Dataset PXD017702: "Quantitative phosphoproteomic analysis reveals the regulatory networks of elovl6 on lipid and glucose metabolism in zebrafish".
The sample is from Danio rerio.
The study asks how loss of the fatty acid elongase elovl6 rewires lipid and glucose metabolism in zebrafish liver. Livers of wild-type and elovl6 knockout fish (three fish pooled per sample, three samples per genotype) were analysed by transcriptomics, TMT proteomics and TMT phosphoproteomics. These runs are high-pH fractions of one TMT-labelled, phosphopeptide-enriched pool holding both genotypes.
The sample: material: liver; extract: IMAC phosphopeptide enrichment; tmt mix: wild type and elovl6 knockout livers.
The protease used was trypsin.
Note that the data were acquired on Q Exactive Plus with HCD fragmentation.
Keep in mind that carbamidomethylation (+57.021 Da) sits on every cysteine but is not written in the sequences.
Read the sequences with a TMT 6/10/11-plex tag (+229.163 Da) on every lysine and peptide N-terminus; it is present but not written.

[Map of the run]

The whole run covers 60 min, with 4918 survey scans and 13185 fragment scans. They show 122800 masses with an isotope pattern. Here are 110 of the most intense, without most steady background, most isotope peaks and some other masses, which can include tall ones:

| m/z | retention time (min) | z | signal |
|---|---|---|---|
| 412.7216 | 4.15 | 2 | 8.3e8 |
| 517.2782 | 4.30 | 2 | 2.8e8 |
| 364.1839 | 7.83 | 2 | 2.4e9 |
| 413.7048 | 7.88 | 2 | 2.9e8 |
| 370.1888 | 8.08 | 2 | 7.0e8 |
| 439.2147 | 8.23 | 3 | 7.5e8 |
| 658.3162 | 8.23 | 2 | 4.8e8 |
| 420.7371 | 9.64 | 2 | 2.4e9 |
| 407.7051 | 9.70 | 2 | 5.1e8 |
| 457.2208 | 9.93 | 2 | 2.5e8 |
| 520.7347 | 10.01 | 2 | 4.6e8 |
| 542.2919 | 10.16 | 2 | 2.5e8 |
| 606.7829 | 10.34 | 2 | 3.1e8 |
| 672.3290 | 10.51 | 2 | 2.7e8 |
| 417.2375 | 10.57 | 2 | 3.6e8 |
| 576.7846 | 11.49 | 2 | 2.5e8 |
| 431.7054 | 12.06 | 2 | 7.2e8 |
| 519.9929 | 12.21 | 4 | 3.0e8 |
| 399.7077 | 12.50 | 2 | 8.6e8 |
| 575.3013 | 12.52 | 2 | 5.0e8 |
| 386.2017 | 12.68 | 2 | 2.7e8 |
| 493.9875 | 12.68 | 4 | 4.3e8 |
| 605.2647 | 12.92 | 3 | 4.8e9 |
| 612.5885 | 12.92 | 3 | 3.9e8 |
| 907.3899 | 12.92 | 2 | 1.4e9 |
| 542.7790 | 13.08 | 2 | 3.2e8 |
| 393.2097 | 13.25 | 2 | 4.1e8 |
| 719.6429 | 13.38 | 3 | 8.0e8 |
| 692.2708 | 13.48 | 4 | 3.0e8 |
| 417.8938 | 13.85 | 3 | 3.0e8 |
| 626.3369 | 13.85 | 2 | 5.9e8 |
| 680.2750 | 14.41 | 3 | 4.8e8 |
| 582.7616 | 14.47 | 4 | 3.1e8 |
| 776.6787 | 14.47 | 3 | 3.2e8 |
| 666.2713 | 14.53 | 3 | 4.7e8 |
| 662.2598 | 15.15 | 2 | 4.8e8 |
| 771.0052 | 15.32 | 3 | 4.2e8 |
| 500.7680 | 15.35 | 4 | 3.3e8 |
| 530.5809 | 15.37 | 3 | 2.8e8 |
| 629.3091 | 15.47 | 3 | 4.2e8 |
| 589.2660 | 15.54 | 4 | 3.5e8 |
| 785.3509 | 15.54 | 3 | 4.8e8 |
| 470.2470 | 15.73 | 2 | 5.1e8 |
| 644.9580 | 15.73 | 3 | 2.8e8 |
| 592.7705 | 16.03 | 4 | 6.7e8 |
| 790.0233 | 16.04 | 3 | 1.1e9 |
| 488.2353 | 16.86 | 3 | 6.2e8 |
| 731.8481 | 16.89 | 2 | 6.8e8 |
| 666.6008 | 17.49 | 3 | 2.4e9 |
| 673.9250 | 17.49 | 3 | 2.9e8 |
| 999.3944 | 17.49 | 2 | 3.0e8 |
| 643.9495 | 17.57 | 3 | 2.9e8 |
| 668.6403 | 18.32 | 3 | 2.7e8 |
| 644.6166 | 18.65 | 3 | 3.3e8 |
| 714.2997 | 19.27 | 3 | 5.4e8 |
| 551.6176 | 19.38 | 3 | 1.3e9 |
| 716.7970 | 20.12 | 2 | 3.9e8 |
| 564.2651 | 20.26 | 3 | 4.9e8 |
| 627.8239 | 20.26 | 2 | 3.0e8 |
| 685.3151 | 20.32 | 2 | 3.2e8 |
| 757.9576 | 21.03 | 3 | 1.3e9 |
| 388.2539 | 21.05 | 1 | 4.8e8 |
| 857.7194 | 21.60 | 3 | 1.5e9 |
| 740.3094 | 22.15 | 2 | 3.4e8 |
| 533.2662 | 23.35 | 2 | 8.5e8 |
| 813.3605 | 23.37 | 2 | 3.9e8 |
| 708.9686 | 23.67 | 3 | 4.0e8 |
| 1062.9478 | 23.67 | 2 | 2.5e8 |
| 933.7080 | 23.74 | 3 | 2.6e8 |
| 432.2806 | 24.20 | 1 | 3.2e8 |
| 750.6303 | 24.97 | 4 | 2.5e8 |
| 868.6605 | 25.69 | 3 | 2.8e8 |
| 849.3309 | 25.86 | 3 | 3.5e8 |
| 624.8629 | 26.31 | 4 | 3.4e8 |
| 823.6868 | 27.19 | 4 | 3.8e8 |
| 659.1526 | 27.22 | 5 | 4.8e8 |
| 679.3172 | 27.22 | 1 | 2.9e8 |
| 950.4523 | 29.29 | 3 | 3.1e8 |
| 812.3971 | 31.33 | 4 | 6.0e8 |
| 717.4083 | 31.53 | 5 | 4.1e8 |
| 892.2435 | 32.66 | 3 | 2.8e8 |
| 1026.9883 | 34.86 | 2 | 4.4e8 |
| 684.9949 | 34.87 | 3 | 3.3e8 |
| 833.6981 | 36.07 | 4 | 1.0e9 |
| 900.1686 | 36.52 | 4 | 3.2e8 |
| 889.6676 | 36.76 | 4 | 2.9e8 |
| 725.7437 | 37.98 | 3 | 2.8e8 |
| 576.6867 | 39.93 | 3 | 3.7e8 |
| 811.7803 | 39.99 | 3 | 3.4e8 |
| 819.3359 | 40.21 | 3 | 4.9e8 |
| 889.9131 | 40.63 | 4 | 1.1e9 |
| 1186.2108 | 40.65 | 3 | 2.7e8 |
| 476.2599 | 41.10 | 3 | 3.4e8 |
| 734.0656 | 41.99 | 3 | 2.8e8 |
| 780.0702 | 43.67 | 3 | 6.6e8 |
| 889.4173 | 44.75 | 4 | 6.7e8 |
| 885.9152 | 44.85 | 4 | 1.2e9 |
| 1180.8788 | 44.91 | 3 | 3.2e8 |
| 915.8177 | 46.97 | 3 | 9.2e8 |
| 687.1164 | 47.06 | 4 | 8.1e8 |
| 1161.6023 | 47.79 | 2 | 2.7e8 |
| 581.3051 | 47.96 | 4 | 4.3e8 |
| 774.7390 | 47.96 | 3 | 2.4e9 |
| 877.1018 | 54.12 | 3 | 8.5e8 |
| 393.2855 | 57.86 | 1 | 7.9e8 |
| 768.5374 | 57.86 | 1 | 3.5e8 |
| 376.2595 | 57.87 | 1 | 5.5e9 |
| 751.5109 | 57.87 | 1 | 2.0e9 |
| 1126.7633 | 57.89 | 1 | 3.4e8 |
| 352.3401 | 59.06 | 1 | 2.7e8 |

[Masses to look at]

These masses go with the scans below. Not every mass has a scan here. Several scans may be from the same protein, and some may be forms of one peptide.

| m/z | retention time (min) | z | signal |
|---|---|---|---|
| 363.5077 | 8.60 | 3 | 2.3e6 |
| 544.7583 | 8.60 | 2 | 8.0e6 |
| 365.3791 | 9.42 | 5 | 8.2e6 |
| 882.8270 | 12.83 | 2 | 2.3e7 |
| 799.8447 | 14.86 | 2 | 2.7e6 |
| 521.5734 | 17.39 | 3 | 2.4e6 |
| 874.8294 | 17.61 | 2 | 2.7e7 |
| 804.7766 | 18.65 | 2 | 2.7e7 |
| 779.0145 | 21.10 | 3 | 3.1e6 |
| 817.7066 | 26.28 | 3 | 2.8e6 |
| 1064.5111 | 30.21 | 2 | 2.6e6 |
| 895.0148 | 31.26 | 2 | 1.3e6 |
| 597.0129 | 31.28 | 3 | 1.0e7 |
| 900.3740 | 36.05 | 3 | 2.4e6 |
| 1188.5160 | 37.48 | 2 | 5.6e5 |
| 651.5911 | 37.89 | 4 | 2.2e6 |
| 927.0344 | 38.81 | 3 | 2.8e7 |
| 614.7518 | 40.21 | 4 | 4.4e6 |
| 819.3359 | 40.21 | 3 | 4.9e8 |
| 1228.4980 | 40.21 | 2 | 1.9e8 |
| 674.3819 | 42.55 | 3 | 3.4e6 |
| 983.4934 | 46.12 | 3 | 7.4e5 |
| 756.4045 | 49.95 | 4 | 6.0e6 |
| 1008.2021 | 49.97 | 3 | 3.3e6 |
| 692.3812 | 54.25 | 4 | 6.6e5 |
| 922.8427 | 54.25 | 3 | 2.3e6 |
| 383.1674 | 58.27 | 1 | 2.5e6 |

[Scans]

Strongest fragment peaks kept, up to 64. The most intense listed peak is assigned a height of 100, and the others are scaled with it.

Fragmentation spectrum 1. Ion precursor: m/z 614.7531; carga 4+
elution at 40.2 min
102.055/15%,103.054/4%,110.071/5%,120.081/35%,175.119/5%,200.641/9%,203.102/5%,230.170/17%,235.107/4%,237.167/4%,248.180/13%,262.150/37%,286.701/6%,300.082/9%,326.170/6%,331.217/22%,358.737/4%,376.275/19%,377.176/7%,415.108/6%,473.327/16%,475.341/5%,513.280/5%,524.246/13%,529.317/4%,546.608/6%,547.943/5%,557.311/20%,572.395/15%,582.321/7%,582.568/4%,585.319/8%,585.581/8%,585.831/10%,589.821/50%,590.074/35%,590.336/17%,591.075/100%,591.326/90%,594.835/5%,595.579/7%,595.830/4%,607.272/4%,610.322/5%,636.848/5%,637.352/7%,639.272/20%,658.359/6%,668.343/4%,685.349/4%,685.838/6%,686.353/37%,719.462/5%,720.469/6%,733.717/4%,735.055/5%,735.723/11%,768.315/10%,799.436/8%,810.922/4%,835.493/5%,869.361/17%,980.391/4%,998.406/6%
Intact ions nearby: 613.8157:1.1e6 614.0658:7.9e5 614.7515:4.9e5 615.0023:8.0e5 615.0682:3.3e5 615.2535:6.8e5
Sequence: TPEELDDS(+79.97)DFETEDFDSR [99%]
Source protein: Catenin alpha-1 (ctnna1, Q9PVF8)
Peak annotations: 175.119 [y1 +R] | 262.150 [y2 +S] | 377.176 [y3 +D] | 524.246 [y4 +F] | 639.272 [y5 +D] | 768.315 [y6 +E] | 869.361 [y7 +T] | 998.406 [y8 +E] | 331.217 [b1 +T] | 557.311 [b3 +PE] | 686.353 [b4 +E] | 799.436 [b5 +L] | 980.391 [y8-H2O] | 668.343 [b4-H2O] | 529.317 [a3] | 658.359 [a4] | 102.055 [immonium E] | 120.081 [immonium F] | 230.170 [whole tag]

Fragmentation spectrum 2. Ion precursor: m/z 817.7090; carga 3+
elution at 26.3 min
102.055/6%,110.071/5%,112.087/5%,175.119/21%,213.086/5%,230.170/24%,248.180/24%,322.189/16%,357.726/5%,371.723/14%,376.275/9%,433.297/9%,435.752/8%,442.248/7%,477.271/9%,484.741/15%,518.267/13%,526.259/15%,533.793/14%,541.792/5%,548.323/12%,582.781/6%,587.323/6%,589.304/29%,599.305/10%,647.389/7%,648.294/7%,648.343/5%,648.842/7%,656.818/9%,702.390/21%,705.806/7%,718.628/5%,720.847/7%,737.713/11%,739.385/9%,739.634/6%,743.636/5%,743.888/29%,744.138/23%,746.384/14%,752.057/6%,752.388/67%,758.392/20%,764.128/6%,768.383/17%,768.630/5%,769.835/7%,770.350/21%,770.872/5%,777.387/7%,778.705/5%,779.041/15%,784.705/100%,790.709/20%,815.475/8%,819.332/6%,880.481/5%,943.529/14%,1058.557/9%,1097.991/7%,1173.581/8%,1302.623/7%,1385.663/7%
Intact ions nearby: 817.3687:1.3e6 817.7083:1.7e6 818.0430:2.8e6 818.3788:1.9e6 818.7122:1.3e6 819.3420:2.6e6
Sequence: S(+79.97)RTSVQT(+79.97)EDDQLIAGQSAR [50%]; SRTS(+79.97)VQT(+79.97)EDDQLIAGQSAR [40%]; SRT(+79.97)SVQT(+79.97)EDDQLIAGQSAR [10%]
Source protein: Catenin alpha-1 (ctnna1, Q9PVF8)
Peak annotations for the leading candidate: 175.119 [y1 +R] | 518.267 [y5] | 589.304 [y6 +A] | 702.390 [y7 +I] | 815.475 [y8 +L] | 943.529 [y9 +Q] | 1058.557 [y10 +D] | 1173.581 [y11 +D] | 1302.623 [y12 +E] | 484.741 [b6 2+] | 1385.663 [y13-H3PO4] | 322.189 [b4-H3PO4 2+] | 371.723 [b5-H3PO4 2+] | 435.752 [b6-H3PO4 2+] | 526.259 [b7-H3PO4 2+] | 648.294 [b9-H3PO4 2+] | 705.806 [b10-H3PO4 2+] | 769.835 [b11-H3PO4 2+] | 102.055 [immonium E] | 112.087 [immonium R-NH3] | 230.170 [whole tag]

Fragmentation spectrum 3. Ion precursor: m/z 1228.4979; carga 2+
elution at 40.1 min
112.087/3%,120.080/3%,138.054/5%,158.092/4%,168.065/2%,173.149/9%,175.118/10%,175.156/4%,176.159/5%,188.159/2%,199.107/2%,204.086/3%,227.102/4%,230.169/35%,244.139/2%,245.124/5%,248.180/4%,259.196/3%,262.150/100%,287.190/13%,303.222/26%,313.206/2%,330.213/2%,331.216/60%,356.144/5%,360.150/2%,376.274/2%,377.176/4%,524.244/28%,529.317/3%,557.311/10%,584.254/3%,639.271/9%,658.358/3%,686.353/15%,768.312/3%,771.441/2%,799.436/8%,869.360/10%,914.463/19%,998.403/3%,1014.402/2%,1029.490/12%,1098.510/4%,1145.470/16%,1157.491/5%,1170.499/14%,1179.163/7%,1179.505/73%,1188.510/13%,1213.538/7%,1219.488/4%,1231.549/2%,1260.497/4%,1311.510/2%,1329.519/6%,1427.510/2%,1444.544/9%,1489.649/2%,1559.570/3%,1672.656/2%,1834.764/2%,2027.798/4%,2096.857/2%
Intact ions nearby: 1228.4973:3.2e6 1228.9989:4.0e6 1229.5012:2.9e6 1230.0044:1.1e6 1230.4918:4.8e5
The same neutral mass as scan 1, at another charge and at about the same time. Recurring here: that scan's y1, y2, y3, y4, y5, y6, y7 and y8.
Sequence: TPEELDDS(+79.97)DFETEDFDSR [99%]
Source protein: Catenin alpha-1 (ctnna1, Q9PVF8)
Peak annotations: 175.118 [y1 +R] | 262.150 [y2 +S] | 377.176 [y3 +D] | 524.244 [y4 +F] | 639.271 [y5 +D] | 768.312 [y6 +E] | 869.360 [y7 +T] | 998.403 [y8 +E] | 1145.470 [y9 +F] | 1260.497 [y10 +D] | 331.216 [b1 +T] | 557.311 [b3 +PE] | 686.353 [b4 +E] | 799.436 [b5 +L] | 914.463 [b6 +D] | 1029.490 [b7 +D] | 1311.510 [b9 +S(+79.97)D] | 158.092 [y1-NH3] | 244.139 [y2-H2O] | 245.124 [y2-NH3] | 360.150 [y3-NH3] | 1329.519 [y11-H3PO4] | 1444.544 [y12-H3PO4] | 1559.570 [y13-H3PO4] | 1672.656 [y14-H3PO4] | 2027.798 [y17-H3PO4] | 1014.402 [y17-H3PO4 2+] | 1098.510 [b8-H3PO4] | 1213.538 [b9-H3PO4] | 1489.649 [b11-H3PO4] | 1834.764 [b14-H3PO4] | 2096.857 [b16-H3PO4] | 303.222 [a1] | 529.317 [a3] | 658.358 [a4] | 771.441 [a5] | 1179.505 [prec-H3PO4 2+] | 1219.488 [prec-H2O 2+] | 199.107 [int PE-CO] | 227.102 [int PE] | 356.144 [int PEE] | 584.254 [int PEELD] | 112.087 [immonium R-NH3] | 120.080 [immonium F] | 230.169 [whole tag]

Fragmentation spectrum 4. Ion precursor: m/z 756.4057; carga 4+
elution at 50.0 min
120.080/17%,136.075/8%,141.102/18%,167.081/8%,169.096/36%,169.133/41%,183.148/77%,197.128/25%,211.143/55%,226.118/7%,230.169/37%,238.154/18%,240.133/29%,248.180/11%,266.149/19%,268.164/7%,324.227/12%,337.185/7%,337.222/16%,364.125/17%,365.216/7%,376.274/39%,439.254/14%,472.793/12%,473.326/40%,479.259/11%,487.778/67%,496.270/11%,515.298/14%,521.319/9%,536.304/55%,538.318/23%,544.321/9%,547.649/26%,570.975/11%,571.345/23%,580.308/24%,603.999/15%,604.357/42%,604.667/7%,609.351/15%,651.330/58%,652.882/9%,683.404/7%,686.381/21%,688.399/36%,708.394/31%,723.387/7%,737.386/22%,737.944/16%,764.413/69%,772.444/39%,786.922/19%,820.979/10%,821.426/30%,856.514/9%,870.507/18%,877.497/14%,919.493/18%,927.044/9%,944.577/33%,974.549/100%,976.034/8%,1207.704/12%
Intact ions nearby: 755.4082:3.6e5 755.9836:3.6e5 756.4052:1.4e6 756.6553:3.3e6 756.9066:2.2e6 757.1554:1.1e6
Sequence: VKEEPPS(+79.97)PAVS(+79.97)PVIPILDCK [99%]
Source protein: Histone-lysine N-methyltransferase 2C (kmt2ca, A0A8M2B9E0)
Peak annotations: 376.274 [y1 +K] | 536.304 [y2 +C] | 651.330 [y3 +D] | 764.413 [y4 +L] | 877.497 [y5 +I] | 439.254 [y5 2+] | 974.549 [y6 +P] | 487.778 [y6 2+] | 544.321 [y7 2+ +I] | 944.577 [b4] | 472.793 [b4 2+] | 521.319 [b5 2+ +P] | 737.386 [b9 2+] | 786.922 [b10 2+ +V] | 1207.704 [b7-H3PO4] | 604.357 [b7-H3PO4 2+] | 652.882 [b8-H3PO4 2+] | 688.399 [b9-H3PO4 2+] | 821.426 [b11-H3PO4 2+] | 919.493 [b13-H3PO4 2+] | 976.034 [b14-H3PO4 2+] | 141.102 [int PA-CO] | 169.096 [int PA] | 169.133 [int PV-CO] | 183.148 [int IP-CO] | 197.128 [int PV] | 211.143 [int IP] | 268.164 [int PAV] | 324.227 [int IPI] | 364.125 [int VS(+79.97)P] | 230.169 [whole tag]

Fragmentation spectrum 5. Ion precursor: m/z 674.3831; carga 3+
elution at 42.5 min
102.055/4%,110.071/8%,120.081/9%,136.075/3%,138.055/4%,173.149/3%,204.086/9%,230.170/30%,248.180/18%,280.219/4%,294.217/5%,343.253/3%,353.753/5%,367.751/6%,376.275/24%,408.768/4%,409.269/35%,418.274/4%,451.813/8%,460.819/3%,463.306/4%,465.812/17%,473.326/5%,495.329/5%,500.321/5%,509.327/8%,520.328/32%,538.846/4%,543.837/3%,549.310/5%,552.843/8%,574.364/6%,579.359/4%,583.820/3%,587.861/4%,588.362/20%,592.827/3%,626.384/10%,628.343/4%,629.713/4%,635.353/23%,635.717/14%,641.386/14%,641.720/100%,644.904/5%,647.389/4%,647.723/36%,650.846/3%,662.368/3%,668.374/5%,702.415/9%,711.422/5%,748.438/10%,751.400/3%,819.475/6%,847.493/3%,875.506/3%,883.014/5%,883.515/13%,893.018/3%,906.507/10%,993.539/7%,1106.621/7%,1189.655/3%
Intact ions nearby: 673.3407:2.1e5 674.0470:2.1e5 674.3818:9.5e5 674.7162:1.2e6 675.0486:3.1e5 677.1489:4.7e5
Sequence: KFT(+79.97)LSSALDGSK [99%]
Source protein: Protein FAM171A1 isoform X1 (fam171a1, A0A8M1PUG2)
Peak annotations: 376.275 [y1 +K] | 463.306 [y2 +S] | 520.328 [y3 +G] | 635.353 [y4 +D] | 748.438 [y5 +L] | 819.475 [y6 +A] | 906.507 [y7 +S] | 993.539 [y8 +S] | 1106.621 [y9 +L] | 294.217 [b1 2+ +K] | 367.751 [b2 2+ +F] | 751.400 [b9 2+] | 1189.655 [y10-H3PO4] | 409.269 [b3-H3PO4 2+] | 465.812 [b4-H3PO4 2+] | 509.327 [b5-H3PO4 2+] | 549.310 [b5-H2O 2+] | 552.843 [b6-H3PO4 2+] | 592.827 [b6-H2O 2+] | 588.362 [b7-H3PO4 2+] | 628.343 [b7-H2O 2+] | 644.904 [b8-H3PO4 2+] | 702.415 [b9-H3PO4 2+] | 641.720 [prec-H3PO4 3+] | 668.374 [prec-H2O 3+] | 120.081 [immonium F] | 230.170 [whole tag]

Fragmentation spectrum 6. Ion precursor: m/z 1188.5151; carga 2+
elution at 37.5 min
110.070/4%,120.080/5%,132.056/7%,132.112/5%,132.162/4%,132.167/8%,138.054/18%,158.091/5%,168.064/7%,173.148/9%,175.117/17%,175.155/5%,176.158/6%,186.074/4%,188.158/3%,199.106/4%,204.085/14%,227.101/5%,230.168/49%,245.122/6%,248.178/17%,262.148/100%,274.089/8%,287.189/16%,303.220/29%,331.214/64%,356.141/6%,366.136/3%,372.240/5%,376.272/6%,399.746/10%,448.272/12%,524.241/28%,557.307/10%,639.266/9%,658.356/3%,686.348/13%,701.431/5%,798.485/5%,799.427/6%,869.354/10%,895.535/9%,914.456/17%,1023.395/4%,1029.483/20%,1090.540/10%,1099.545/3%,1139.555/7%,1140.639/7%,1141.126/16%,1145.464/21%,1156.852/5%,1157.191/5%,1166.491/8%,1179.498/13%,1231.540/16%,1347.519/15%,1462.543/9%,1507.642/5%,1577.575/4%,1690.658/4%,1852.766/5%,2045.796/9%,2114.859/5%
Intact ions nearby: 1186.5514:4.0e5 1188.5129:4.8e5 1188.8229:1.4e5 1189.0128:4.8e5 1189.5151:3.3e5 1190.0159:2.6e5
Against scan 3, this peptide measures about 79.97 Da lighter. Shared peaks include scan 3's b6, b7, y1, y2, y4, y5, y7 and y9. Shifted by that mass: that scan's b9 to 1231.540.
Sequence: TPEELDDSDFETEDFDSR [99%]
Source protein: Catenin alpha-1 (ctnna1, Q9PVF8)
Peak annotations: 175.117 [y1 +R] | 262.148 [y2 +S] | 524.241 [y4 +FD] | 639.266 [y5 +D] | 869.354 [y7 +TE] | 1145.464 [y9 +FE] | 1347.519 [y11 +SD] | 1462.543 [y12 +D] | 1577.575 [y13 +D] | 1690.658 [y14 +L] | 2045.796 [y17 +PEE] | 1023.395 [y17 2+] | 331.214 [b1 +T] | 557.307 [b3 +PE] | 686.348 [b4 +E] | 799.427 [b5 +L] | 914.456 [b6 +D] | 1029.483 [b7 +D] | 1231.540 [b9 +SD] | 1507.642 [b11 +FE] | 1852.766 [b14 +TED] | 2114.859 [b16 +FD] | 158.091 [y1-NH3] | 245.122 [y2-NH3] | 303.220 [a1] | 658.356 [a4] | 1179.498 [prec-H2O 2+] | 199.106 [int PE-CO] | 227.101 [int PE] | 356.141 [int PEE] | 120.080 [immonium F] | 230.168 [whole tag]

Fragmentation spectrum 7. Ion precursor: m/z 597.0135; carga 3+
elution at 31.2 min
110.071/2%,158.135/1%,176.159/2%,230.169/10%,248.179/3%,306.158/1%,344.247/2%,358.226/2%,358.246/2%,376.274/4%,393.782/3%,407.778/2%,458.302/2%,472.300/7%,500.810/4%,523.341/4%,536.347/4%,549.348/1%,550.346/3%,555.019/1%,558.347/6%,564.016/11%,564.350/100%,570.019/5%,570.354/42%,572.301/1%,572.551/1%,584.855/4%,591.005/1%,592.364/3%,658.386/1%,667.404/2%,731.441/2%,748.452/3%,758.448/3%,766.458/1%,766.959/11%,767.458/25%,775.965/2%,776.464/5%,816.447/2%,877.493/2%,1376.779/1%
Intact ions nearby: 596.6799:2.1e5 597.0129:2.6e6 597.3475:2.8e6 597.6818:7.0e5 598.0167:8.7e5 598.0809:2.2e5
Sequence: QKVEGVS(+79.97)FK [99%]
Source protein: ATP-binding cassette sub-family C member 5 (abcc12, F8W557)
Peak annotations: 376.274 [y1 +K] | 523.341 [y2 +F] | 358.226 [b1 +Q] | 358.246 [b2 2+ +K] | 407.778 [b3 2+ +V] | 472.300 [b4 2+ +E] | 500.810 [b5 2+ +G] | 550.346 [b6 2+ +V] | 592.364 [y3-H3PO4] | 748.452 [y5-H3PO4] | 877.493 [y6-H3PO4] | 584.855 [b7-H3PO4 2+] | 658.386 [b8-H3PO4 2+] | 564.350 [prec-H3PO4 3+] | 591.005 [prec-H2O 3+] | 230.169 [whole tag]

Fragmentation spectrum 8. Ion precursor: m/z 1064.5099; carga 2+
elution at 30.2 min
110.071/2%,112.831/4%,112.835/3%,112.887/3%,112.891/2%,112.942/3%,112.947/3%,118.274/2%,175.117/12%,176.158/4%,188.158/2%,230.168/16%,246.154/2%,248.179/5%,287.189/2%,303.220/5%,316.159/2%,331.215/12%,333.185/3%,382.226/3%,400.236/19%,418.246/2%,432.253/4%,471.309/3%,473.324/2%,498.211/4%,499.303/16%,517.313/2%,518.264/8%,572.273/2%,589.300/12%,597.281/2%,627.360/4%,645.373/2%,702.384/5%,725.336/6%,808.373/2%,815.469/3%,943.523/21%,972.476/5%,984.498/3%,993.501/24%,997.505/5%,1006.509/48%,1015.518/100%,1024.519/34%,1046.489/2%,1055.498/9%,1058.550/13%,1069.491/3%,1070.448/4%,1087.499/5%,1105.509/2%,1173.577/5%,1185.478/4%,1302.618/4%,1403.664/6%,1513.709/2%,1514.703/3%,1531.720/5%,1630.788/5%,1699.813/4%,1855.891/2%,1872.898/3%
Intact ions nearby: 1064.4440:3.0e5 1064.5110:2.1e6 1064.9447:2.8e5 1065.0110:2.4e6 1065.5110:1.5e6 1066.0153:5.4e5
Sequence: TS(+79.97)VQTEDDQLIAGQSAR [99%]
Source protein: Catenin alpha-1 (ctnna1, Q9PVF8)
Peak annotations: 175.117 [y1 +R] | 246.154 [y2 +A] | 333.185 [y3 +S] | 518.264 [y5 +GQ] | 589.300 [y6 +A] | 702.384 [y7 +I] | 815.469 [y8 +L] | 943.523 [y9 +Q] | 1058.550 [y10 +D] | 1173.577 [y11 +D] | 1302.618 [y12 +E] | 1403.664 [y13 +T] | 1531.720 [y14 +Q] | 1630.788 [y15 +V] | 331.215 [b1 +T] | 498.211 [b2 +S(+79.97)] | 597.281 [b3 +V] | 725.336 [b4 +Q] | 1070.448 [b7 +TED] | 1185.478 [b8 +D] | 316.159 [y3-NH3] | 572.273 [y6-NH3] | 1513.709 [y14-H2O] | 1514.703 [y14-NH3] | 1699.813 [y16-H3PO4] | 400.236 [b2-H3PO4] | 499.303 [b3-H3PO4] | 627.360 [b4-H3PO4] | 808.373 [b5-H2O] | 972.476 [b7-H3PO4] | 1087.499 [b8-H3PO4] | 1855.891 [b16-H3PO4] | 303.220 [a1] | 1015.518 [prec-H3PO4 2+] | 1055.498 [prec-H2O 2+] | 230.168 [whole tag]

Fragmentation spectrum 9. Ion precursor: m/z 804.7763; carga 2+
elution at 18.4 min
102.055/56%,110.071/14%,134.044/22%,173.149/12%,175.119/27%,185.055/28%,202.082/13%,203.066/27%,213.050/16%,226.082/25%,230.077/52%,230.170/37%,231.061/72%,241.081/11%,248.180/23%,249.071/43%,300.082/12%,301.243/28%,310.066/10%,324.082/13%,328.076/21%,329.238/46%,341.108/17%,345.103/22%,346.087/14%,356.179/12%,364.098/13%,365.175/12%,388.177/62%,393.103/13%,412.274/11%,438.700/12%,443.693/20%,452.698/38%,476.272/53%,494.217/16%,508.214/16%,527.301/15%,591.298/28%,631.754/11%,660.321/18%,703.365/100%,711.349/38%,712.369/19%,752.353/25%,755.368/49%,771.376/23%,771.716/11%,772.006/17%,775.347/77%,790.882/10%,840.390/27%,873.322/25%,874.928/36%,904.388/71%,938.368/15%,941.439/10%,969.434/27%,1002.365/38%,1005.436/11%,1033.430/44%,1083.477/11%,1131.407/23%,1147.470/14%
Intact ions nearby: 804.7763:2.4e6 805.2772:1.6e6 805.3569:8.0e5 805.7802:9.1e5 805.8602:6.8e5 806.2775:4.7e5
Sequence: VM(+15.99)DS(+79.97)DEENDDD [99%]
Source protein: Programmed cell death protein 5 (pdcd5, Q7ZUZ4)
Peak annotations: 134.044 [y1 +D] | 249.071 [y2 +D] | 364.098 [y3 +D] | 329.238 [b1 +V] | 476.272 [b2 +M(+15.99)] | 591.298 [b3 +D] | 873.322 [b5 +S(+79.97)D] | 1002.365 [b6 +E] | 1131.407 [b7 +E] | 231.061 [y2-H2O] | 346.087 [y3-H2O] | 412.274 [b2-CH4SO] | 527.301 [b3-CH4SO] | 660.321 [b4-H3PO4] | 775.347 [b5-H3PO4] | 904.388 [b6-H3PO4] | 938.368 [b6-CH4SO] | 1033.430 [b7-H3PO4] | 1147.470 [b8-H3PO4] | 301.243 [a1] | 345.103 [int NDD] | 102.055 [immonium E] | 230.170 [whole tag]

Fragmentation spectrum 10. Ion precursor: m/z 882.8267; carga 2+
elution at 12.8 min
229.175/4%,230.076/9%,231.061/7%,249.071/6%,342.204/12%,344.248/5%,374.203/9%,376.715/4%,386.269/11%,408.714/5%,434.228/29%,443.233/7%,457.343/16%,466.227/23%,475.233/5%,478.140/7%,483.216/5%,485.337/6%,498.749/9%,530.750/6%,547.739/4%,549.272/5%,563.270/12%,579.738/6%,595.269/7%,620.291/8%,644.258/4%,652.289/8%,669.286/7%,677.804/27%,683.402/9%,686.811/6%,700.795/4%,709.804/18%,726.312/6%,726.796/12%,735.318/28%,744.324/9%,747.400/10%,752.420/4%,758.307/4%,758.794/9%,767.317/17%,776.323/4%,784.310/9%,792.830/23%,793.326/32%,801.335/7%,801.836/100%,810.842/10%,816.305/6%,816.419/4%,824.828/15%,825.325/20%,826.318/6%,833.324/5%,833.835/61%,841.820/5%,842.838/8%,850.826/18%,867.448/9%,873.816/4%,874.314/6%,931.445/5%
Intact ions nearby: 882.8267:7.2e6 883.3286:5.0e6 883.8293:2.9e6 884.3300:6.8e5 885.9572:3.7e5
Relative to scan 9, the neutral mass is about 156.10 Da heavier. Shared peaks include scan 9's y2. Shifted by that mass: that scan's b1 to 485.337 (b2 here), b3 to 747.400 (b4 here).
Sequence: RVM(+15.99)DS(+79.97)DEENDDD [99%]
Source protein: Programmed cell death protein 5 (pdcd5, Q7ZUZ4)
Peak annotations: 249.071 [y2 +DD] | 478.140 [y4 +ND] | 386.269 [b1 +R] | 485.337 [b2 +V] | 747.400 [b4 +M(+15.99)D] | 579.738 [b7 2+ +S(+79.97)DE] | 644.258 [b8 2+ +E] | 758.794 [b10 2+ +ND] | 816.305 [b11 2+ +D] | 231.061 [y2-H2O] | 683.402 [b4-CH4SO] | 816.419 [b5-H3PO4] | 931.445 [b6-H3PO4] | 466.227 [b6-H3PO4 2+] | 530.750 [b7-H3PO4 2+] | 595.269 [b8-H3PO4 2+] | 652.289 [b9-H3PO4 2+] | 709.804 [b10-H3PO4 2+] | 767.317 [b11-H3PO4 2+] | 457.343 [a2] | 833.835 [prec-H3PO4 2+] | 850.826 [prec-CH4SO 2+] | 873.816 [prec-H2O 2+] | 874.314 [prec-NH3 2+]

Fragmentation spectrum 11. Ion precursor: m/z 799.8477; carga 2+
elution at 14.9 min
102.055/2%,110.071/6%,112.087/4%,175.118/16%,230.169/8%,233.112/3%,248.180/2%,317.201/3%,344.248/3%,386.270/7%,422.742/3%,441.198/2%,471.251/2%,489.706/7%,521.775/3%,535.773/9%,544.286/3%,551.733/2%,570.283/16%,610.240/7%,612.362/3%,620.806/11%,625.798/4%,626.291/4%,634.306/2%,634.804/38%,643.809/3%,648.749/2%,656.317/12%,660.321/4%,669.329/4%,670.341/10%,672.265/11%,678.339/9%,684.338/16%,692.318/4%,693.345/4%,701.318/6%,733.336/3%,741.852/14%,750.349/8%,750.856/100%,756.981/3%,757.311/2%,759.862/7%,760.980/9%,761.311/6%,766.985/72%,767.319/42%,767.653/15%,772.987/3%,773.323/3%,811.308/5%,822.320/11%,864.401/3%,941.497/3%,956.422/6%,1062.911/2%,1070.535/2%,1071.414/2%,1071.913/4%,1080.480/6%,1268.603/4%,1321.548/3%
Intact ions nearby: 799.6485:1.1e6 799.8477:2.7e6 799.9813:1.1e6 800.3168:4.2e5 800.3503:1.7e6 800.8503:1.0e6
Sequence: RPEGASNES(+79.97)EVD [99%]
Source protein: Peroxisomal membrane protein PEX14 isoform X1 (pex14, A0ACD6B7Z4)
Peak annotations: 233.112 [y2 +VD] | 386.270 [b1 +R] | 612.362 [b3 +PE] | 941.497 [b7] | 471.251 [b7 2+] | 1070.535 [b8 +E] | 535.773 [b8 2+] | 570.283 [b9-H3PO4 2+] | 1268.603 [b10-H3PO4] | 634.804 [b10-H3PO4 2+] | 684.338 [b11-H3PO4 2+] | 750.856 [prec-H3PO4 2+] | 102.055 [immonium E] | 112.087 [immonium R-NH3] | 230.169 [whole tag]

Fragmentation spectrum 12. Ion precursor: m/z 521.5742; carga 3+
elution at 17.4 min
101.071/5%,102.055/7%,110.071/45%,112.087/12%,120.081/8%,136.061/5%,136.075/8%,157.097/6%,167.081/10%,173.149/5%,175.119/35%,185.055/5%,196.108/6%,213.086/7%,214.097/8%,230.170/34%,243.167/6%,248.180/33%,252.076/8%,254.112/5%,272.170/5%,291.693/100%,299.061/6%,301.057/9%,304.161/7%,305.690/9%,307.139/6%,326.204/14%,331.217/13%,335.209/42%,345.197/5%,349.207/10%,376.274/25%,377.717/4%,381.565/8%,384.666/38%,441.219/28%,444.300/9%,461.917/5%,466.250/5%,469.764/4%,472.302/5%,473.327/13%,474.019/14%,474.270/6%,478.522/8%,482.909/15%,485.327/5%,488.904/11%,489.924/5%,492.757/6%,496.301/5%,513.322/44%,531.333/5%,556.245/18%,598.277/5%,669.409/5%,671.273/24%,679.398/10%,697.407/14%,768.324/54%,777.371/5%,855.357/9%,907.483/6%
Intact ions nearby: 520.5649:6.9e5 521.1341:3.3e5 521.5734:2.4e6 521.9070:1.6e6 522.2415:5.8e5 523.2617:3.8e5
Sequence: TLS(+79.97)PSPDDHER [90%]; TLSPS(+79.97)PDDHER [10%]
Source protein: Par-3 family cell polarity regulator alpha, b isoform 1 (pard3ab, A0AB13A9K4)
Peak annotations for the leading candidate: 175.119 [y1 +R] | 304.161 [y2 +E] | 441.219 [y3 +H] | 556.245 [y4 +D] | 671.273 [y5 +D] | 768.324 [y6 +P] | 384.666 [y6 2+] | 855.357 [y7 +S] | 331.217 [b1 +T] | 444.300 [b2 +L] | 513.322 [b3-H3PO4] | 697.407 [b5-H3PO4] | 777.371 [b5-H2O] | 102.055 [immonium E] | 110.071 [immonium H] | 112.087 [immonium R-NH3] | 230.170 [whole tag]

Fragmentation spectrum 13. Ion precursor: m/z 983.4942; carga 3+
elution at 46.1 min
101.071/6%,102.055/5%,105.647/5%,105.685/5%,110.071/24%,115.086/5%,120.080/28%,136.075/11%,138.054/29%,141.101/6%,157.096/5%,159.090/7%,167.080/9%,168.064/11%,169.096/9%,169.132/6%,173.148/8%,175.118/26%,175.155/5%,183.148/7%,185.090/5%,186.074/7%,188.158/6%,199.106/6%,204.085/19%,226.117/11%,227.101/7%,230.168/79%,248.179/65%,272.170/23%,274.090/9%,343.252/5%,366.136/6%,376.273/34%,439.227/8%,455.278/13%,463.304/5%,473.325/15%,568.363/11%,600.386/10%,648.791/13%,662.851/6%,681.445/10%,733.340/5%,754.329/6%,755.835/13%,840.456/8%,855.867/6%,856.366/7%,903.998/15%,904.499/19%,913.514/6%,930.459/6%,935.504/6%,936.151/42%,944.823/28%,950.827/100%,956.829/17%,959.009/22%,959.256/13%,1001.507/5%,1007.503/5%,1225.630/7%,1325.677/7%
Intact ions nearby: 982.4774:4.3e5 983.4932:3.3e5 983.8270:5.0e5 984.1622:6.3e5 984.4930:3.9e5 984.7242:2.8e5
Sequence: PGALLCCTS(+79.97)ELIVNKGEETYR [70%]; PGALLCCT(+79.97)SELIVNKGEETYR [25%]
Source protein: Protein FAM171A1 isoform X1 (fam171a1, A0A8M1PUG2)
Peak annotations for the leading candidate: 175.118 [y1 +R] | 439.227 [y3 +TY] | 754.329 [y6 +GEE] | 1225.630 [y8 +NK] | 662.851 [y9 2+ +V] | 840.456 [y12 2+ +ELI] | 455.278 [b3 +PGA] | 568.363 [b4 +L] | 681.445 [b5 +L] | 1001.507 [b7 +CC] | 950.827 [prec-H3PO4 3+] | 102.055 [immonium E] | 136.075 [immonium Y] | 230.168 [whole tag]

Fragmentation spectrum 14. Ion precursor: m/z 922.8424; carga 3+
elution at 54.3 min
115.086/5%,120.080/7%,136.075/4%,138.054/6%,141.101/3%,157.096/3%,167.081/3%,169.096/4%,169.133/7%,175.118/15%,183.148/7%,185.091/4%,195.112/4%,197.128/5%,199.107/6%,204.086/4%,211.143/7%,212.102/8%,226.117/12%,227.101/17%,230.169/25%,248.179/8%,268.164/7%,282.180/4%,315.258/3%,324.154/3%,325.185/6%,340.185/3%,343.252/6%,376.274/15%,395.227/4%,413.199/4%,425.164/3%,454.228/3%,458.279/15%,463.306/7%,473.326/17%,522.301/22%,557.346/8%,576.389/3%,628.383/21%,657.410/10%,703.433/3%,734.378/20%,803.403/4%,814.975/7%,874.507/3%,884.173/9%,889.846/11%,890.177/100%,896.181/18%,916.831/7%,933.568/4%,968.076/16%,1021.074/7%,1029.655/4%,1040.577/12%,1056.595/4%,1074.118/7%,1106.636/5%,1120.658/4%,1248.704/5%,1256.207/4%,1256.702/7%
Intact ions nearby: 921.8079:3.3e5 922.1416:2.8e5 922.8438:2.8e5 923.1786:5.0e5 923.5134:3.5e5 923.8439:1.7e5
Sequence: LDVAPISDIIEIKS(+79.97)PDTFVR [90%]
Source protein: Electron transfer flavoprotein subunit alpha (etfa, Q7ZUS9)
Peak annotations: 175.118 [y1 +R] | 522.301 [y4 +TFV] | 734.378 [y6 +PD] | 343.252 [b1 +L] | 458.279 [b2 +D] | 557.346 [b3 +V] | 628.383 [b4 +A] | 1040.577 [b8] | 933.568 [b13 2+] | 803.403 [y7-H3PO4] | 814.975 [y12-H3PO4 2+] | 1021.074 [y16-H3PO4 2+] | 968.076 [b14-H3PO4 2+] | 1056.595 [b15-H2O 2+] | 1074.118 [b16-H3PO4 2+] | 315.258 [a1] | 890.177 [prec-H3PO4 3+] | 916.831 [prec-H2O 3+] | 141.101 [int AP-CO] | 169.096 [int AP] | 183.148 [int PI-CO] | 211.143 [int PI] | 268.164 [int VAP] | 282.180 [int API] | 413.199 [int PISD] | 120.080 [immonium F] | 230.169 [whole tag]

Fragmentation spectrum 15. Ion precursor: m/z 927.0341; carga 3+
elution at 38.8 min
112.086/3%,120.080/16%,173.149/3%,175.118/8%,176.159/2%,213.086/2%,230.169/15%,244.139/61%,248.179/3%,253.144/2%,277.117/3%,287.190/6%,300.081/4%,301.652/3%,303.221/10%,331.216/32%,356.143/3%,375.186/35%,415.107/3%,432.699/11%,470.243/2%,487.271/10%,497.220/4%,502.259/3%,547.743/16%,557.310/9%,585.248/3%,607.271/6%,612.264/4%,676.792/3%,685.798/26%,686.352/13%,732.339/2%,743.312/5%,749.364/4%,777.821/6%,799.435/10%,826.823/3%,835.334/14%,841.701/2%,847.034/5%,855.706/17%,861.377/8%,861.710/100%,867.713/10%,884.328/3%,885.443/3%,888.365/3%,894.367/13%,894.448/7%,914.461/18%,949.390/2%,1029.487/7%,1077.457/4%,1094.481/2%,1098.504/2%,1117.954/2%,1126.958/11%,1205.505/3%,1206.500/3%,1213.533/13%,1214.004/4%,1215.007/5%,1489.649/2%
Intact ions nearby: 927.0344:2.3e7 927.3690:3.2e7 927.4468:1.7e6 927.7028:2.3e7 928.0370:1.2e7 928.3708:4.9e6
Against scan 1, the neutral mass is about 323.10 Da heavier. The peaks in common include that scan's b1, b3, b4, b5 and y1. Moved by the same mass: that scan's y2 to 585.248 (y4 here).
Sequence: TPEELDDS(+79.97)DFETEDFDS(+79.97)RSR [75%]; TPEELDDS(+79.97)DFETEDFDSRS(+79.97)R [25%]
Source protein: Catenin alpha-1 (ctnna1, Q9PVF8)
Peak annotations for the leading candidate: 175.118 [y1 +R] | 585.248 [y4 +S(+79.97)RS] | 331.216 [b1 +T] | 557.310 [b3 +PE] | 686.352 [b4 +E] | 799.435 [b5 +L] | 914.461 [b6 +D] | 1029.487 [b7 +D] | 244.139 [y2-H2O] | 487.271 [y4-H3PO4] | 301.652 [y5-H3PO4 2+] | 749.364 [y6-H3PO4] | 375.186 [y6-H3PO4 2+] | 432.699 [y7-H3PO4 2+] | 497.220 [y8-H3PO4 2+] | 1094.481 [y9-H3PO4] | 547.743 [y9-H3PO4 2+] | 612.264 [y10-H3PO4 2+] | 685.798 [y11-H3PO4 2+] | 743.312 [y12-H3PO4 2+] | 884.328 [y14-H3PO4 2+] | 1098.504 [b8-H3PO4] | 1213.533 [b9-H3PO4] | 1489.649 [b11-H3PO4] | 303.221 [a1] | 894.367 [prec-H3PO4 3+] | 277.117 [int FE] | 356.143 [int PEE] | 112.086 [immonium R-NH3] | 120.080 [immonium F] | 230.169 [whole tag]

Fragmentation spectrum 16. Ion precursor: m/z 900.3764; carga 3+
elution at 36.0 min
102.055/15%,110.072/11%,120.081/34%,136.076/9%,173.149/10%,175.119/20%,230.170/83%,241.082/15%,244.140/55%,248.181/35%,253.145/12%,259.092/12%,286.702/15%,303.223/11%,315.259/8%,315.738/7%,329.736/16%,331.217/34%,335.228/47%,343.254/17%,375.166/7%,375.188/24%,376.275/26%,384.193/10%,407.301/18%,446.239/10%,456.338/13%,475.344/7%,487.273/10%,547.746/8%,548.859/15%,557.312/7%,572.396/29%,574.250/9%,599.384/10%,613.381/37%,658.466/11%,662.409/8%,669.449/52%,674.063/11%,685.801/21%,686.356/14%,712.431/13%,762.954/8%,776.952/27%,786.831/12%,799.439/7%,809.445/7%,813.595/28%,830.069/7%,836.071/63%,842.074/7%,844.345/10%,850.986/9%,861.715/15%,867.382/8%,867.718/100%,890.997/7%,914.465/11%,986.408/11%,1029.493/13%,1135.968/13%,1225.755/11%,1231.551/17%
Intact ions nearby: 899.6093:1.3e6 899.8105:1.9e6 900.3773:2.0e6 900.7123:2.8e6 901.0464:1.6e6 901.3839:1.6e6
Compared with scan 1, the neutral mass is about 243.12 Da heavier. Recurring here: scan 1's b1, b3, b4, b5 and y1.
Sequence: TPEELDDSDFETEDFDS(+79.97)RSR [80%]; TPEELDDSDFETEDFDSRS(+79.97)R [15%]
Source protein: Catenin alpha-1 (ctnna1, Q9PVF8)
Peak annotations for the leading candidate: 175.119 [y1 +R] | 331.217 [b1 +T] | 557.312 [b3 +PE] | 686.356 [b4 +E] | 799.439 [b5 +L] | 914.465 [b6 +D] | 1029.493 [b7 +D] | 1231.551 [b9 +SD] | 244.140 [y2-H2O] | 487.273 [y4-H3PO4] | 375.188 [y6-H3PO4 2+] | 547.746 [y9-H3PO4 2+] | 685.801 [y11-H3PO4 2+] | 786.831 [y13-H3PO4 2+] | 844.345 [y14-H3PO4 2+] | 1135.968 [y19-H3PO4 2+] | 303.223 [a1] | 867.718 [prec-H3PO4 3+] | 102.055 [immonium E] | 120.081 [immonium F] | 230.170 [whole tag]

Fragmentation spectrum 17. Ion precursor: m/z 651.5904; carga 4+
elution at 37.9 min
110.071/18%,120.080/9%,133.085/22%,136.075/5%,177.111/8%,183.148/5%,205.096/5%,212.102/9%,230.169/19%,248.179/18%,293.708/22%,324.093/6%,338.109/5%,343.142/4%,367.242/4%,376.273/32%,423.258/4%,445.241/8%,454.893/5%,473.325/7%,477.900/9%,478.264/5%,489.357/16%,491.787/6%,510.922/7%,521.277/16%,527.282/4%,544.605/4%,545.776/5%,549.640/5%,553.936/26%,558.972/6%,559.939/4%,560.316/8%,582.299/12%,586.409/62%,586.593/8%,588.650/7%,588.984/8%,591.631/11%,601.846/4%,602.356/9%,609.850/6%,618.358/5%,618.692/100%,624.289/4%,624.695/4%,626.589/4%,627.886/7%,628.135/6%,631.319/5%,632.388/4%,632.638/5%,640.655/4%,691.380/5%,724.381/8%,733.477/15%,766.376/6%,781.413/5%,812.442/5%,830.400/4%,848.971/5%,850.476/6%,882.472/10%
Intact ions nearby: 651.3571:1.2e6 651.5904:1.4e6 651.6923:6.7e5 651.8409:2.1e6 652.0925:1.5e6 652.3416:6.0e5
Sequence: GSNHY(+79.97)KHS(+79.97)VEIFPLK [50%]; GS(+79.97)NHYKHS(+79.97)VEIFPLK [30%]; GS(+79.97)NHY(+79.97)KHSVEIFPLK [10%]
Source protein: Protein FAM171A1 isoform X1 (fam171a1, A0A8M1PUG2)
Peak annotations for the leading candidate: 376.273 [y1 +K] | 489.357 [y2 +L] | 586.409 [y3 +P] | 293.708 [y3 2+] | 733.477 [y4 +F] | 367.242 [y4 2+] | 454.893 [b7 3+] | 586.593 [b10 3+ +S(+79.97)VE] | 624.289 [b11 3+ +I] | 830.400 [b10-H3PO4 2+] | 110.071 [immonium H] | 120.080 [immonium F] | 136.075 [immonium Y] | 230.169 [whole tag]

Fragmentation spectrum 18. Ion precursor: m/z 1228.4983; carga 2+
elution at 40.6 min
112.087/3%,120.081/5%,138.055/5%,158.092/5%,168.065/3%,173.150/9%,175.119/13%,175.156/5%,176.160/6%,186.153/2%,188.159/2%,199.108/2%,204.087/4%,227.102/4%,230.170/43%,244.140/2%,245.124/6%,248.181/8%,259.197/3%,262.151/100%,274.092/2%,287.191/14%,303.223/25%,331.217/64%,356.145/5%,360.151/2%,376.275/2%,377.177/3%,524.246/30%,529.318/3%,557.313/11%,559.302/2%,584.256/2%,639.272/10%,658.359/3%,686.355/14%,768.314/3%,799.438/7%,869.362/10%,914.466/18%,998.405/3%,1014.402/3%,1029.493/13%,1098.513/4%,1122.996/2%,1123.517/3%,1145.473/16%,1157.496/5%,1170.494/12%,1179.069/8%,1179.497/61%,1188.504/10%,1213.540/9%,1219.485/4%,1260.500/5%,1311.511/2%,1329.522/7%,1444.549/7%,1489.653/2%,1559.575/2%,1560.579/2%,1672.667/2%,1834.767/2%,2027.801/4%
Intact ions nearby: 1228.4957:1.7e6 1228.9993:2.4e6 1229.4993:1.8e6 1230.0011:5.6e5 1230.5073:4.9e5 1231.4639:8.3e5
The same precursor as scan 3. The peaks in common include that scan's y3, y4, y5, y6, y7, y8, y9 and y10.
Sequence: TPEELDDS(+79.97)DFETEDFDSR [99%]
Source protein: Catenin alpha-1 (ctnna1, Q9PVF8)
Peak annotations: 175.119 [y1 +R] | 262.151 [y2 +S] | 377.177 [y3 +D] | 524.246 [y4 +F] | 639.272 [y5 +D] | 768.314 [y6 +E] | 869.362 [y7 +T] | 998.405 [y8 +E] | 1145.473 [y9 +F] | 1260.500 [y10 +D] | 331.217 [b1 +T] | 557.313 [b3 +PE] | 686.355 [b4 +E] | 799.438 [b5 +L] | 914.466 [b6 +D] | 1029.493 [b7 +D] | 1311.511 [b9 +S(+79.97)D] | 158.092 [y1-NH3] | 244.140 [y2-H2O] | 245.124 [y2-NH3] | 360.151 [y3-NH3] | 1329.522 [y11-H3PO4] | 1444.549 [y12-H3PO4] | 1559.575 [y13-H3PO4] | 1672.667 [y14-H3PO4] | 2027.801 [y17-H3PO4] | 1014.402 [y17-H3PO4 2+] | 1098.513 [b8-H3PO4] | 1213.540 [b9-H3PO4] | 1489.653 [b11-H3PO4] | 1834.767 [b14-H3PO4] | 303.223 [a1] | 529.318 [a3] | 658.359 [a4] | 1179.497 [prec-H3PO4 2+] | 1219.485 [prec-H2O 2+] | 199.108 [int PE-CO] | 227.102 [int PE] | 356.145 [int PEE] | 584.256 [int PEELD] | 112.087 [immonium R-NH3] | 120.081 [immonium F] | 230.170 [whole tag] | 1560.579 [y13-H3PO4 M+1]

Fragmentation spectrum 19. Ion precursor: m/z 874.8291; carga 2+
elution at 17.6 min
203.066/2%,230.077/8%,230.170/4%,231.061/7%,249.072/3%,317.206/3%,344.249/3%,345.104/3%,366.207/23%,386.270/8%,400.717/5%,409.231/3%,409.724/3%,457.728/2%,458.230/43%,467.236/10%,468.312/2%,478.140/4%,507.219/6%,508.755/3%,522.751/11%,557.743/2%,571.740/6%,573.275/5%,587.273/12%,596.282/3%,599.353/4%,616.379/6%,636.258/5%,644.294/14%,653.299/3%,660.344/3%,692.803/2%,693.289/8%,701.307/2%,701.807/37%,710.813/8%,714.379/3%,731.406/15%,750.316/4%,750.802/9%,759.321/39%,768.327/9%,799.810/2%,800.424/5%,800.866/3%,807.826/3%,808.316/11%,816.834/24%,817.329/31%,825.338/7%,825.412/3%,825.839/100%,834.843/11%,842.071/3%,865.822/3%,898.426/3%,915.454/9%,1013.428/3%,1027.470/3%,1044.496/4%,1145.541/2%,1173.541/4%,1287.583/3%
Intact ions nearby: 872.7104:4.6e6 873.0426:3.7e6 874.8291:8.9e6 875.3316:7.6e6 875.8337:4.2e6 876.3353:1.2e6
Compared with scan 10, the neutral mass is about 16.00 Da lighter. The peaks in common include scan 10's b1, y2 and y4. Moved by the same mass, divided by the ion's charge: that scan's b4 to 731.406, b7 2+ to 571.740, b8 2+ to 636.258, b10 2+ to 750.802, b11 2+ to 808.316.
Sequence: RVMDS(+79.97)DEENDDD [99%]
Source protein: Programmed cell death protein 5 (pdcd5, Q7ZUZ4)
Peak annotations: 249.072 [y2 +DD] | 478.140 [y4 +ND] | 386.270 [b1 +R] | 616.379 [b3 +VM] | 731.406 [b4 +D] | 1013.428 [b6 +S(+79.97)D] | 507.219 [b6 2+] | 571.740 [b7 2+ +E] | 636.258 [b8 2+ +E] | 693.289 [b9 2+ +N] | 750.802 [b10 2+ +D] | 808.316 [b11 2+ +D] | 231.061 [y2-H2O] | 468.312 [b2-NH3] | 599.353 [b3-NH3] | 714.379 [b4-NH3] | 800.424 [b5-H3PO4] | 915.454 [b6-H3PO4] | 458.230 [b6-H3PO4 2+] | 1044.496 [b7-H3PO4] | 522.751 [b7-H3PO4 2+] | 1173.541 [b8-H3PO4] | 587.273 [b8-H3PO4 2+] | 1287.583 [b9-H3PO4] | 644.294 [b9-H3PO4 2+] | 701.807 [b10-H3PO4 2+] | 759.321 [b11-H3PO4 2+] | 825.839 [prec-H3PO4 2+] | 865.822 [prec-H2O 2+] | 230.077 [int ND] | 345.104 [int NDD] | 230.170 [whole tag]

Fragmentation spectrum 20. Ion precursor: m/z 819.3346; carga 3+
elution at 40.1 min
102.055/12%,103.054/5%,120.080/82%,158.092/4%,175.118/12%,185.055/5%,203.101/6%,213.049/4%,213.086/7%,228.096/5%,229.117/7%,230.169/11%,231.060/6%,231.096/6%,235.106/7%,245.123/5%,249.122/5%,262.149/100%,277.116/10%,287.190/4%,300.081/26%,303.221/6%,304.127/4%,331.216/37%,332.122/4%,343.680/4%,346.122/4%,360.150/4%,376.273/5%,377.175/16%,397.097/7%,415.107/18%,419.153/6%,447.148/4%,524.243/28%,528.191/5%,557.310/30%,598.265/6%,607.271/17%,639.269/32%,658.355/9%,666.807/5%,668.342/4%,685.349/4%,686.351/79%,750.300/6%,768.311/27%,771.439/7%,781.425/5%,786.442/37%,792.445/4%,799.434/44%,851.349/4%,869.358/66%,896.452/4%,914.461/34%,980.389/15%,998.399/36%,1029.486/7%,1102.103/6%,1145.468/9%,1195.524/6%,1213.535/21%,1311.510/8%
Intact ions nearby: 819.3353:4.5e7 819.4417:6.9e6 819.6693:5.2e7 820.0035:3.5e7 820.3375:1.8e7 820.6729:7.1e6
Same neutral mass as scan 18, at another charge and at about the same time. Recurring here: scan 18's y2, y3, y4, y5, y6, y7, y8 and y9.
Sequence: TPEELDDS(+79.97)DFETEDFDSR [99%]
Source protein: Catenin alpha-1 (ctnna1, Q9PVF8)
Peak annotations: 175.118 [y1 +R] | 262.149 [y2 +S] | 377.175 [y3 +D] | 524.243 [y4 +F] | 639.269 [y5 +D] | 768.311 [y6 +E] | 869.358 [y7 +T] | 998.399 [y8 +E] | 1145.468 [y9 +F] | 331.216 [b1 +T] | 557.310 [b3 +PE] | 686.351 [b4 +E] | 799.434 [b5 +L] | 914.461 [b6 +D] | 1029.486 [b7 +D] | 1311.510 [b9 +S(+79.97)D] | 158.092 [y1-NH3] | 245.123 [y2-NH3] | 360.150 [y3-NH3] | 750.300 [y6-H2O] | 851.349 [y7-H2O] | 980.389 [y8-H2O] | 668.342 [b4-H2O] | 781.425 [b5-H2O] | 896.452 [b6-H2O] | 1213.535 [b9-H3PO4] | 303.221 [a1] | 658.355 [a4] | 771.439 [a5] | 203.101 [int ET-CO] | 213.086 [int ET-H2O] | 229.117 [int LD] | 231.060 [int DD] | 231.096 [int ET] | 249.122 [int FE-CO] | 277.116 [int FE] | 346.122 [int TED] | 102.055 [immonium E] | 120.080 [immonium F] | 230.169 [whole tag]

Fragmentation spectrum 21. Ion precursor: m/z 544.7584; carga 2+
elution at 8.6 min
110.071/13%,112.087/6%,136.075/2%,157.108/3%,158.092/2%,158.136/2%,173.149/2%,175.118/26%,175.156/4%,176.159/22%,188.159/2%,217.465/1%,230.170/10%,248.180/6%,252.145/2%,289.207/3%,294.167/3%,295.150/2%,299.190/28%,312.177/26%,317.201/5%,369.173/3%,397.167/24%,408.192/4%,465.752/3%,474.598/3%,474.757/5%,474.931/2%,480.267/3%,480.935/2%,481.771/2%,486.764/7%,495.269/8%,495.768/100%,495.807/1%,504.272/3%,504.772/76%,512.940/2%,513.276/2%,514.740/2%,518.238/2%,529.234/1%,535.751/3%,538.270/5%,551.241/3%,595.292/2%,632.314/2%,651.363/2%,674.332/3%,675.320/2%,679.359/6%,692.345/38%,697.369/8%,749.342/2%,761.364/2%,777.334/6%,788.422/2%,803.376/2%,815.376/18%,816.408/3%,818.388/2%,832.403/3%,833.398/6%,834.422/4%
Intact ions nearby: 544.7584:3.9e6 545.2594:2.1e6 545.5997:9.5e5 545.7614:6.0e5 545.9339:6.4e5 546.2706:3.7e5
Sequence: S(+79.97)PGPEHR [99%]
Source protein: Histone-lysine N-methyltransferase 2C (kmt2ca, A0A8M2B9E0)
Peak annotations: 175.118 [y1 +R] | 312.177 [y2 +H] | 538.270 [y4 +PE] | 595.292 [y5 +G] | 692.345 [y6 +P] | 397.167 [b1 +S(+79.97)] | 551.241 [b3 +PG] | 777.334 [b5 +PE] | 157.108 [y1-H2O] | 158.092 [y1-NH3] | 294.167 [y2-H2O] | 295.150 [y2-NH3] | 674.332 [y6-H2O] | 675.320 [y6-NH3] | 679.359 [b5-H3PO4] | 369.173 [a1] | 749.342 [a5] | 495.768 [prec-H3PO4 2+] | 535.751 [prec-H2O 2+] | 110.071 [immonium H] | 112.087 [immonium R-NH3] | 230.170 [whole tag]

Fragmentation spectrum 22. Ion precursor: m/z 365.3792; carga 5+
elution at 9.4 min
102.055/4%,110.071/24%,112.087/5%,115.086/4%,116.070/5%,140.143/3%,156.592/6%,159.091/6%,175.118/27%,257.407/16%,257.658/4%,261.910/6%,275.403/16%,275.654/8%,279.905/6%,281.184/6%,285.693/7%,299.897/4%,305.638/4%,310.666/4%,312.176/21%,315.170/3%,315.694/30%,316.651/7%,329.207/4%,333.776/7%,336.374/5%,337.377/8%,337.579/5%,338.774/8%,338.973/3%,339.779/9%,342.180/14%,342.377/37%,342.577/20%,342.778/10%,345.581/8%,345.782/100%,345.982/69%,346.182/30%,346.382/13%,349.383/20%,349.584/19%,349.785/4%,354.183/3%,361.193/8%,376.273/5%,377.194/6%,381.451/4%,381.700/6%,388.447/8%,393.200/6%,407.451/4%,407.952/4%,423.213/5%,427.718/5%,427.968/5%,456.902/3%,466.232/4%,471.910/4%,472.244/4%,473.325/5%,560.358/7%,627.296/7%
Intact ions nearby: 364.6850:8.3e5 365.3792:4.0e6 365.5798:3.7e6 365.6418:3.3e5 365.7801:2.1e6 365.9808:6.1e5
Sequence: not identified

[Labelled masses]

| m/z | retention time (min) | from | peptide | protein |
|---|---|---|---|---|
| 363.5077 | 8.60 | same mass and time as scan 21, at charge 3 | S(+79.97)PGPEHR | kmt2ca |
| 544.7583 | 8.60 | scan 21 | S(+79.97)PGPEHR | kmt2ca |
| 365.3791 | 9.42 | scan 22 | no label | - |
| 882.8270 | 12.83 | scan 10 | RVM(+15.99)DS(+79.97)DEENDDD | pdcd5 |
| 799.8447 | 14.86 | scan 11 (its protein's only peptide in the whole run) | RPEGASNES(+79.97)EVD | pex14 (rests on one peptide) |
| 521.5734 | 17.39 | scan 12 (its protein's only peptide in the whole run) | TLS(+79.97)PSPDDHER (site uncertain) | pard3ab (rests on one peptide) |
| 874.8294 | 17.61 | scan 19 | RVMDS(+79.97)DEENDDD | pdcd5 |
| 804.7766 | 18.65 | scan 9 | VM(+15.99)DS(+79.97)DEENDDD | pdcd5 |
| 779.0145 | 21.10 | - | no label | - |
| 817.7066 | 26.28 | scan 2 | S(+79.97)RTSVQT(+79.97)EDDQLIAGQSAR (site uncertain) | ctnna1 |
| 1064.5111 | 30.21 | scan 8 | TS(+79.97)VQTEDDQLIAGQSAR | ctnna1 |
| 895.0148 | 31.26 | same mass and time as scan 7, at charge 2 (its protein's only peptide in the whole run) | QKVEGVS(+79.97)FK | abcc12 (rests on one peptide) |
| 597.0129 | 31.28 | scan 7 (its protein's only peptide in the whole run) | QKVEGVS(+79.97)FK | abcc12 (rests on one peptide) |
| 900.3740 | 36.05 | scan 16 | TPEELDDSDFETEDFDS(+79.97)RSR (site uncertain) | ctnna1 |
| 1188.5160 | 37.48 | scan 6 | TPEELDDSDFETEDFDSR | ctnna1 |
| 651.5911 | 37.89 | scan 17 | GSNHY(+79.97)KHS(+79.97)VEIFPLK (site uncertain) | fam171a1 |
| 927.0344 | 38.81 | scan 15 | TPEELDDS(+79.97)DFETEDFDS(+79.97)RSR (site uncertain) | ctnna1 |
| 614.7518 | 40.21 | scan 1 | TPEELDDS(+79.97)DFETEDFDSR | ctnna1 |
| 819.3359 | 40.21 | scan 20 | TPEELDDS(+79.97)DFETEDFDSR | ctnna1 |
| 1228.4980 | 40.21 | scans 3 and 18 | TPEELDDS(+79.97)DFETEDFDSR | ctnna1 |
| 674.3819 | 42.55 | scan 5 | KFT(+79.97)LSSALDGSK | fam171a1 |
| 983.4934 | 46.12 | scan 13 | PGALLCCTS(+79.97)ELIVNKGEETYR (site uncertain) | fam171a1 |
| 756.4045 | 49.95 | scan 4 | VKEEPPS(+79.97)PAVS(+79.97)PVIPILDCK | kmt2ca |
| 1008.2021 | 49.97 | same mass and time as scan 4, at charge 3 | VKEEPPS(+79.97)PAVS(+79.97)PVIPILDCK | kmt2ca |
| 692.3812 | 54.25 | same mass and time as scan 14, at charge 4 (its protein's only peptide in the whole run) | LDVAPISDIIEIKS(+79.97)PDTFVR | etfa (rests on one peptide) |
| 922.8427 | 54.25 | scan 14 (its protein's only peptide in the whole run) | LDVAPISDIIEIKS(+79.97)PDTFVR | etfa (rests on one peptide) |
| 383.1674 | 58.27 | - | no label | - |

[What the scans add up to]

- Scans 1, 2, 3, 6, 8, 15, 16, 18 and 20: 4 peptides of Catenin alpha-1 (ctnna1, Q9PVF8). These scans cover residues 634-670 of its 907 residues.
- Scans 4 and 21: 2 peptides of Histone-lysine N-methyltransferase 2C (kmt2ca, A0A8M2B9E0). These scans cover residues 4079-4098 and 4170-4176 of its 4958 residues.
- Scans 5, 13 and 17: 3 peptides of Protein FAM171A1 isoform X1 (fam171a1, A0A8M1PUG2). These scans cover residues 346-357, 412-426 and 538-558 of its 888 residues.
- Scans 9, 10 and 19: 2 peptides of Programmed cell death protein 5 (pdcd5, Q7ZUZ4). These scans cover residues 117-128 of its 128 residues.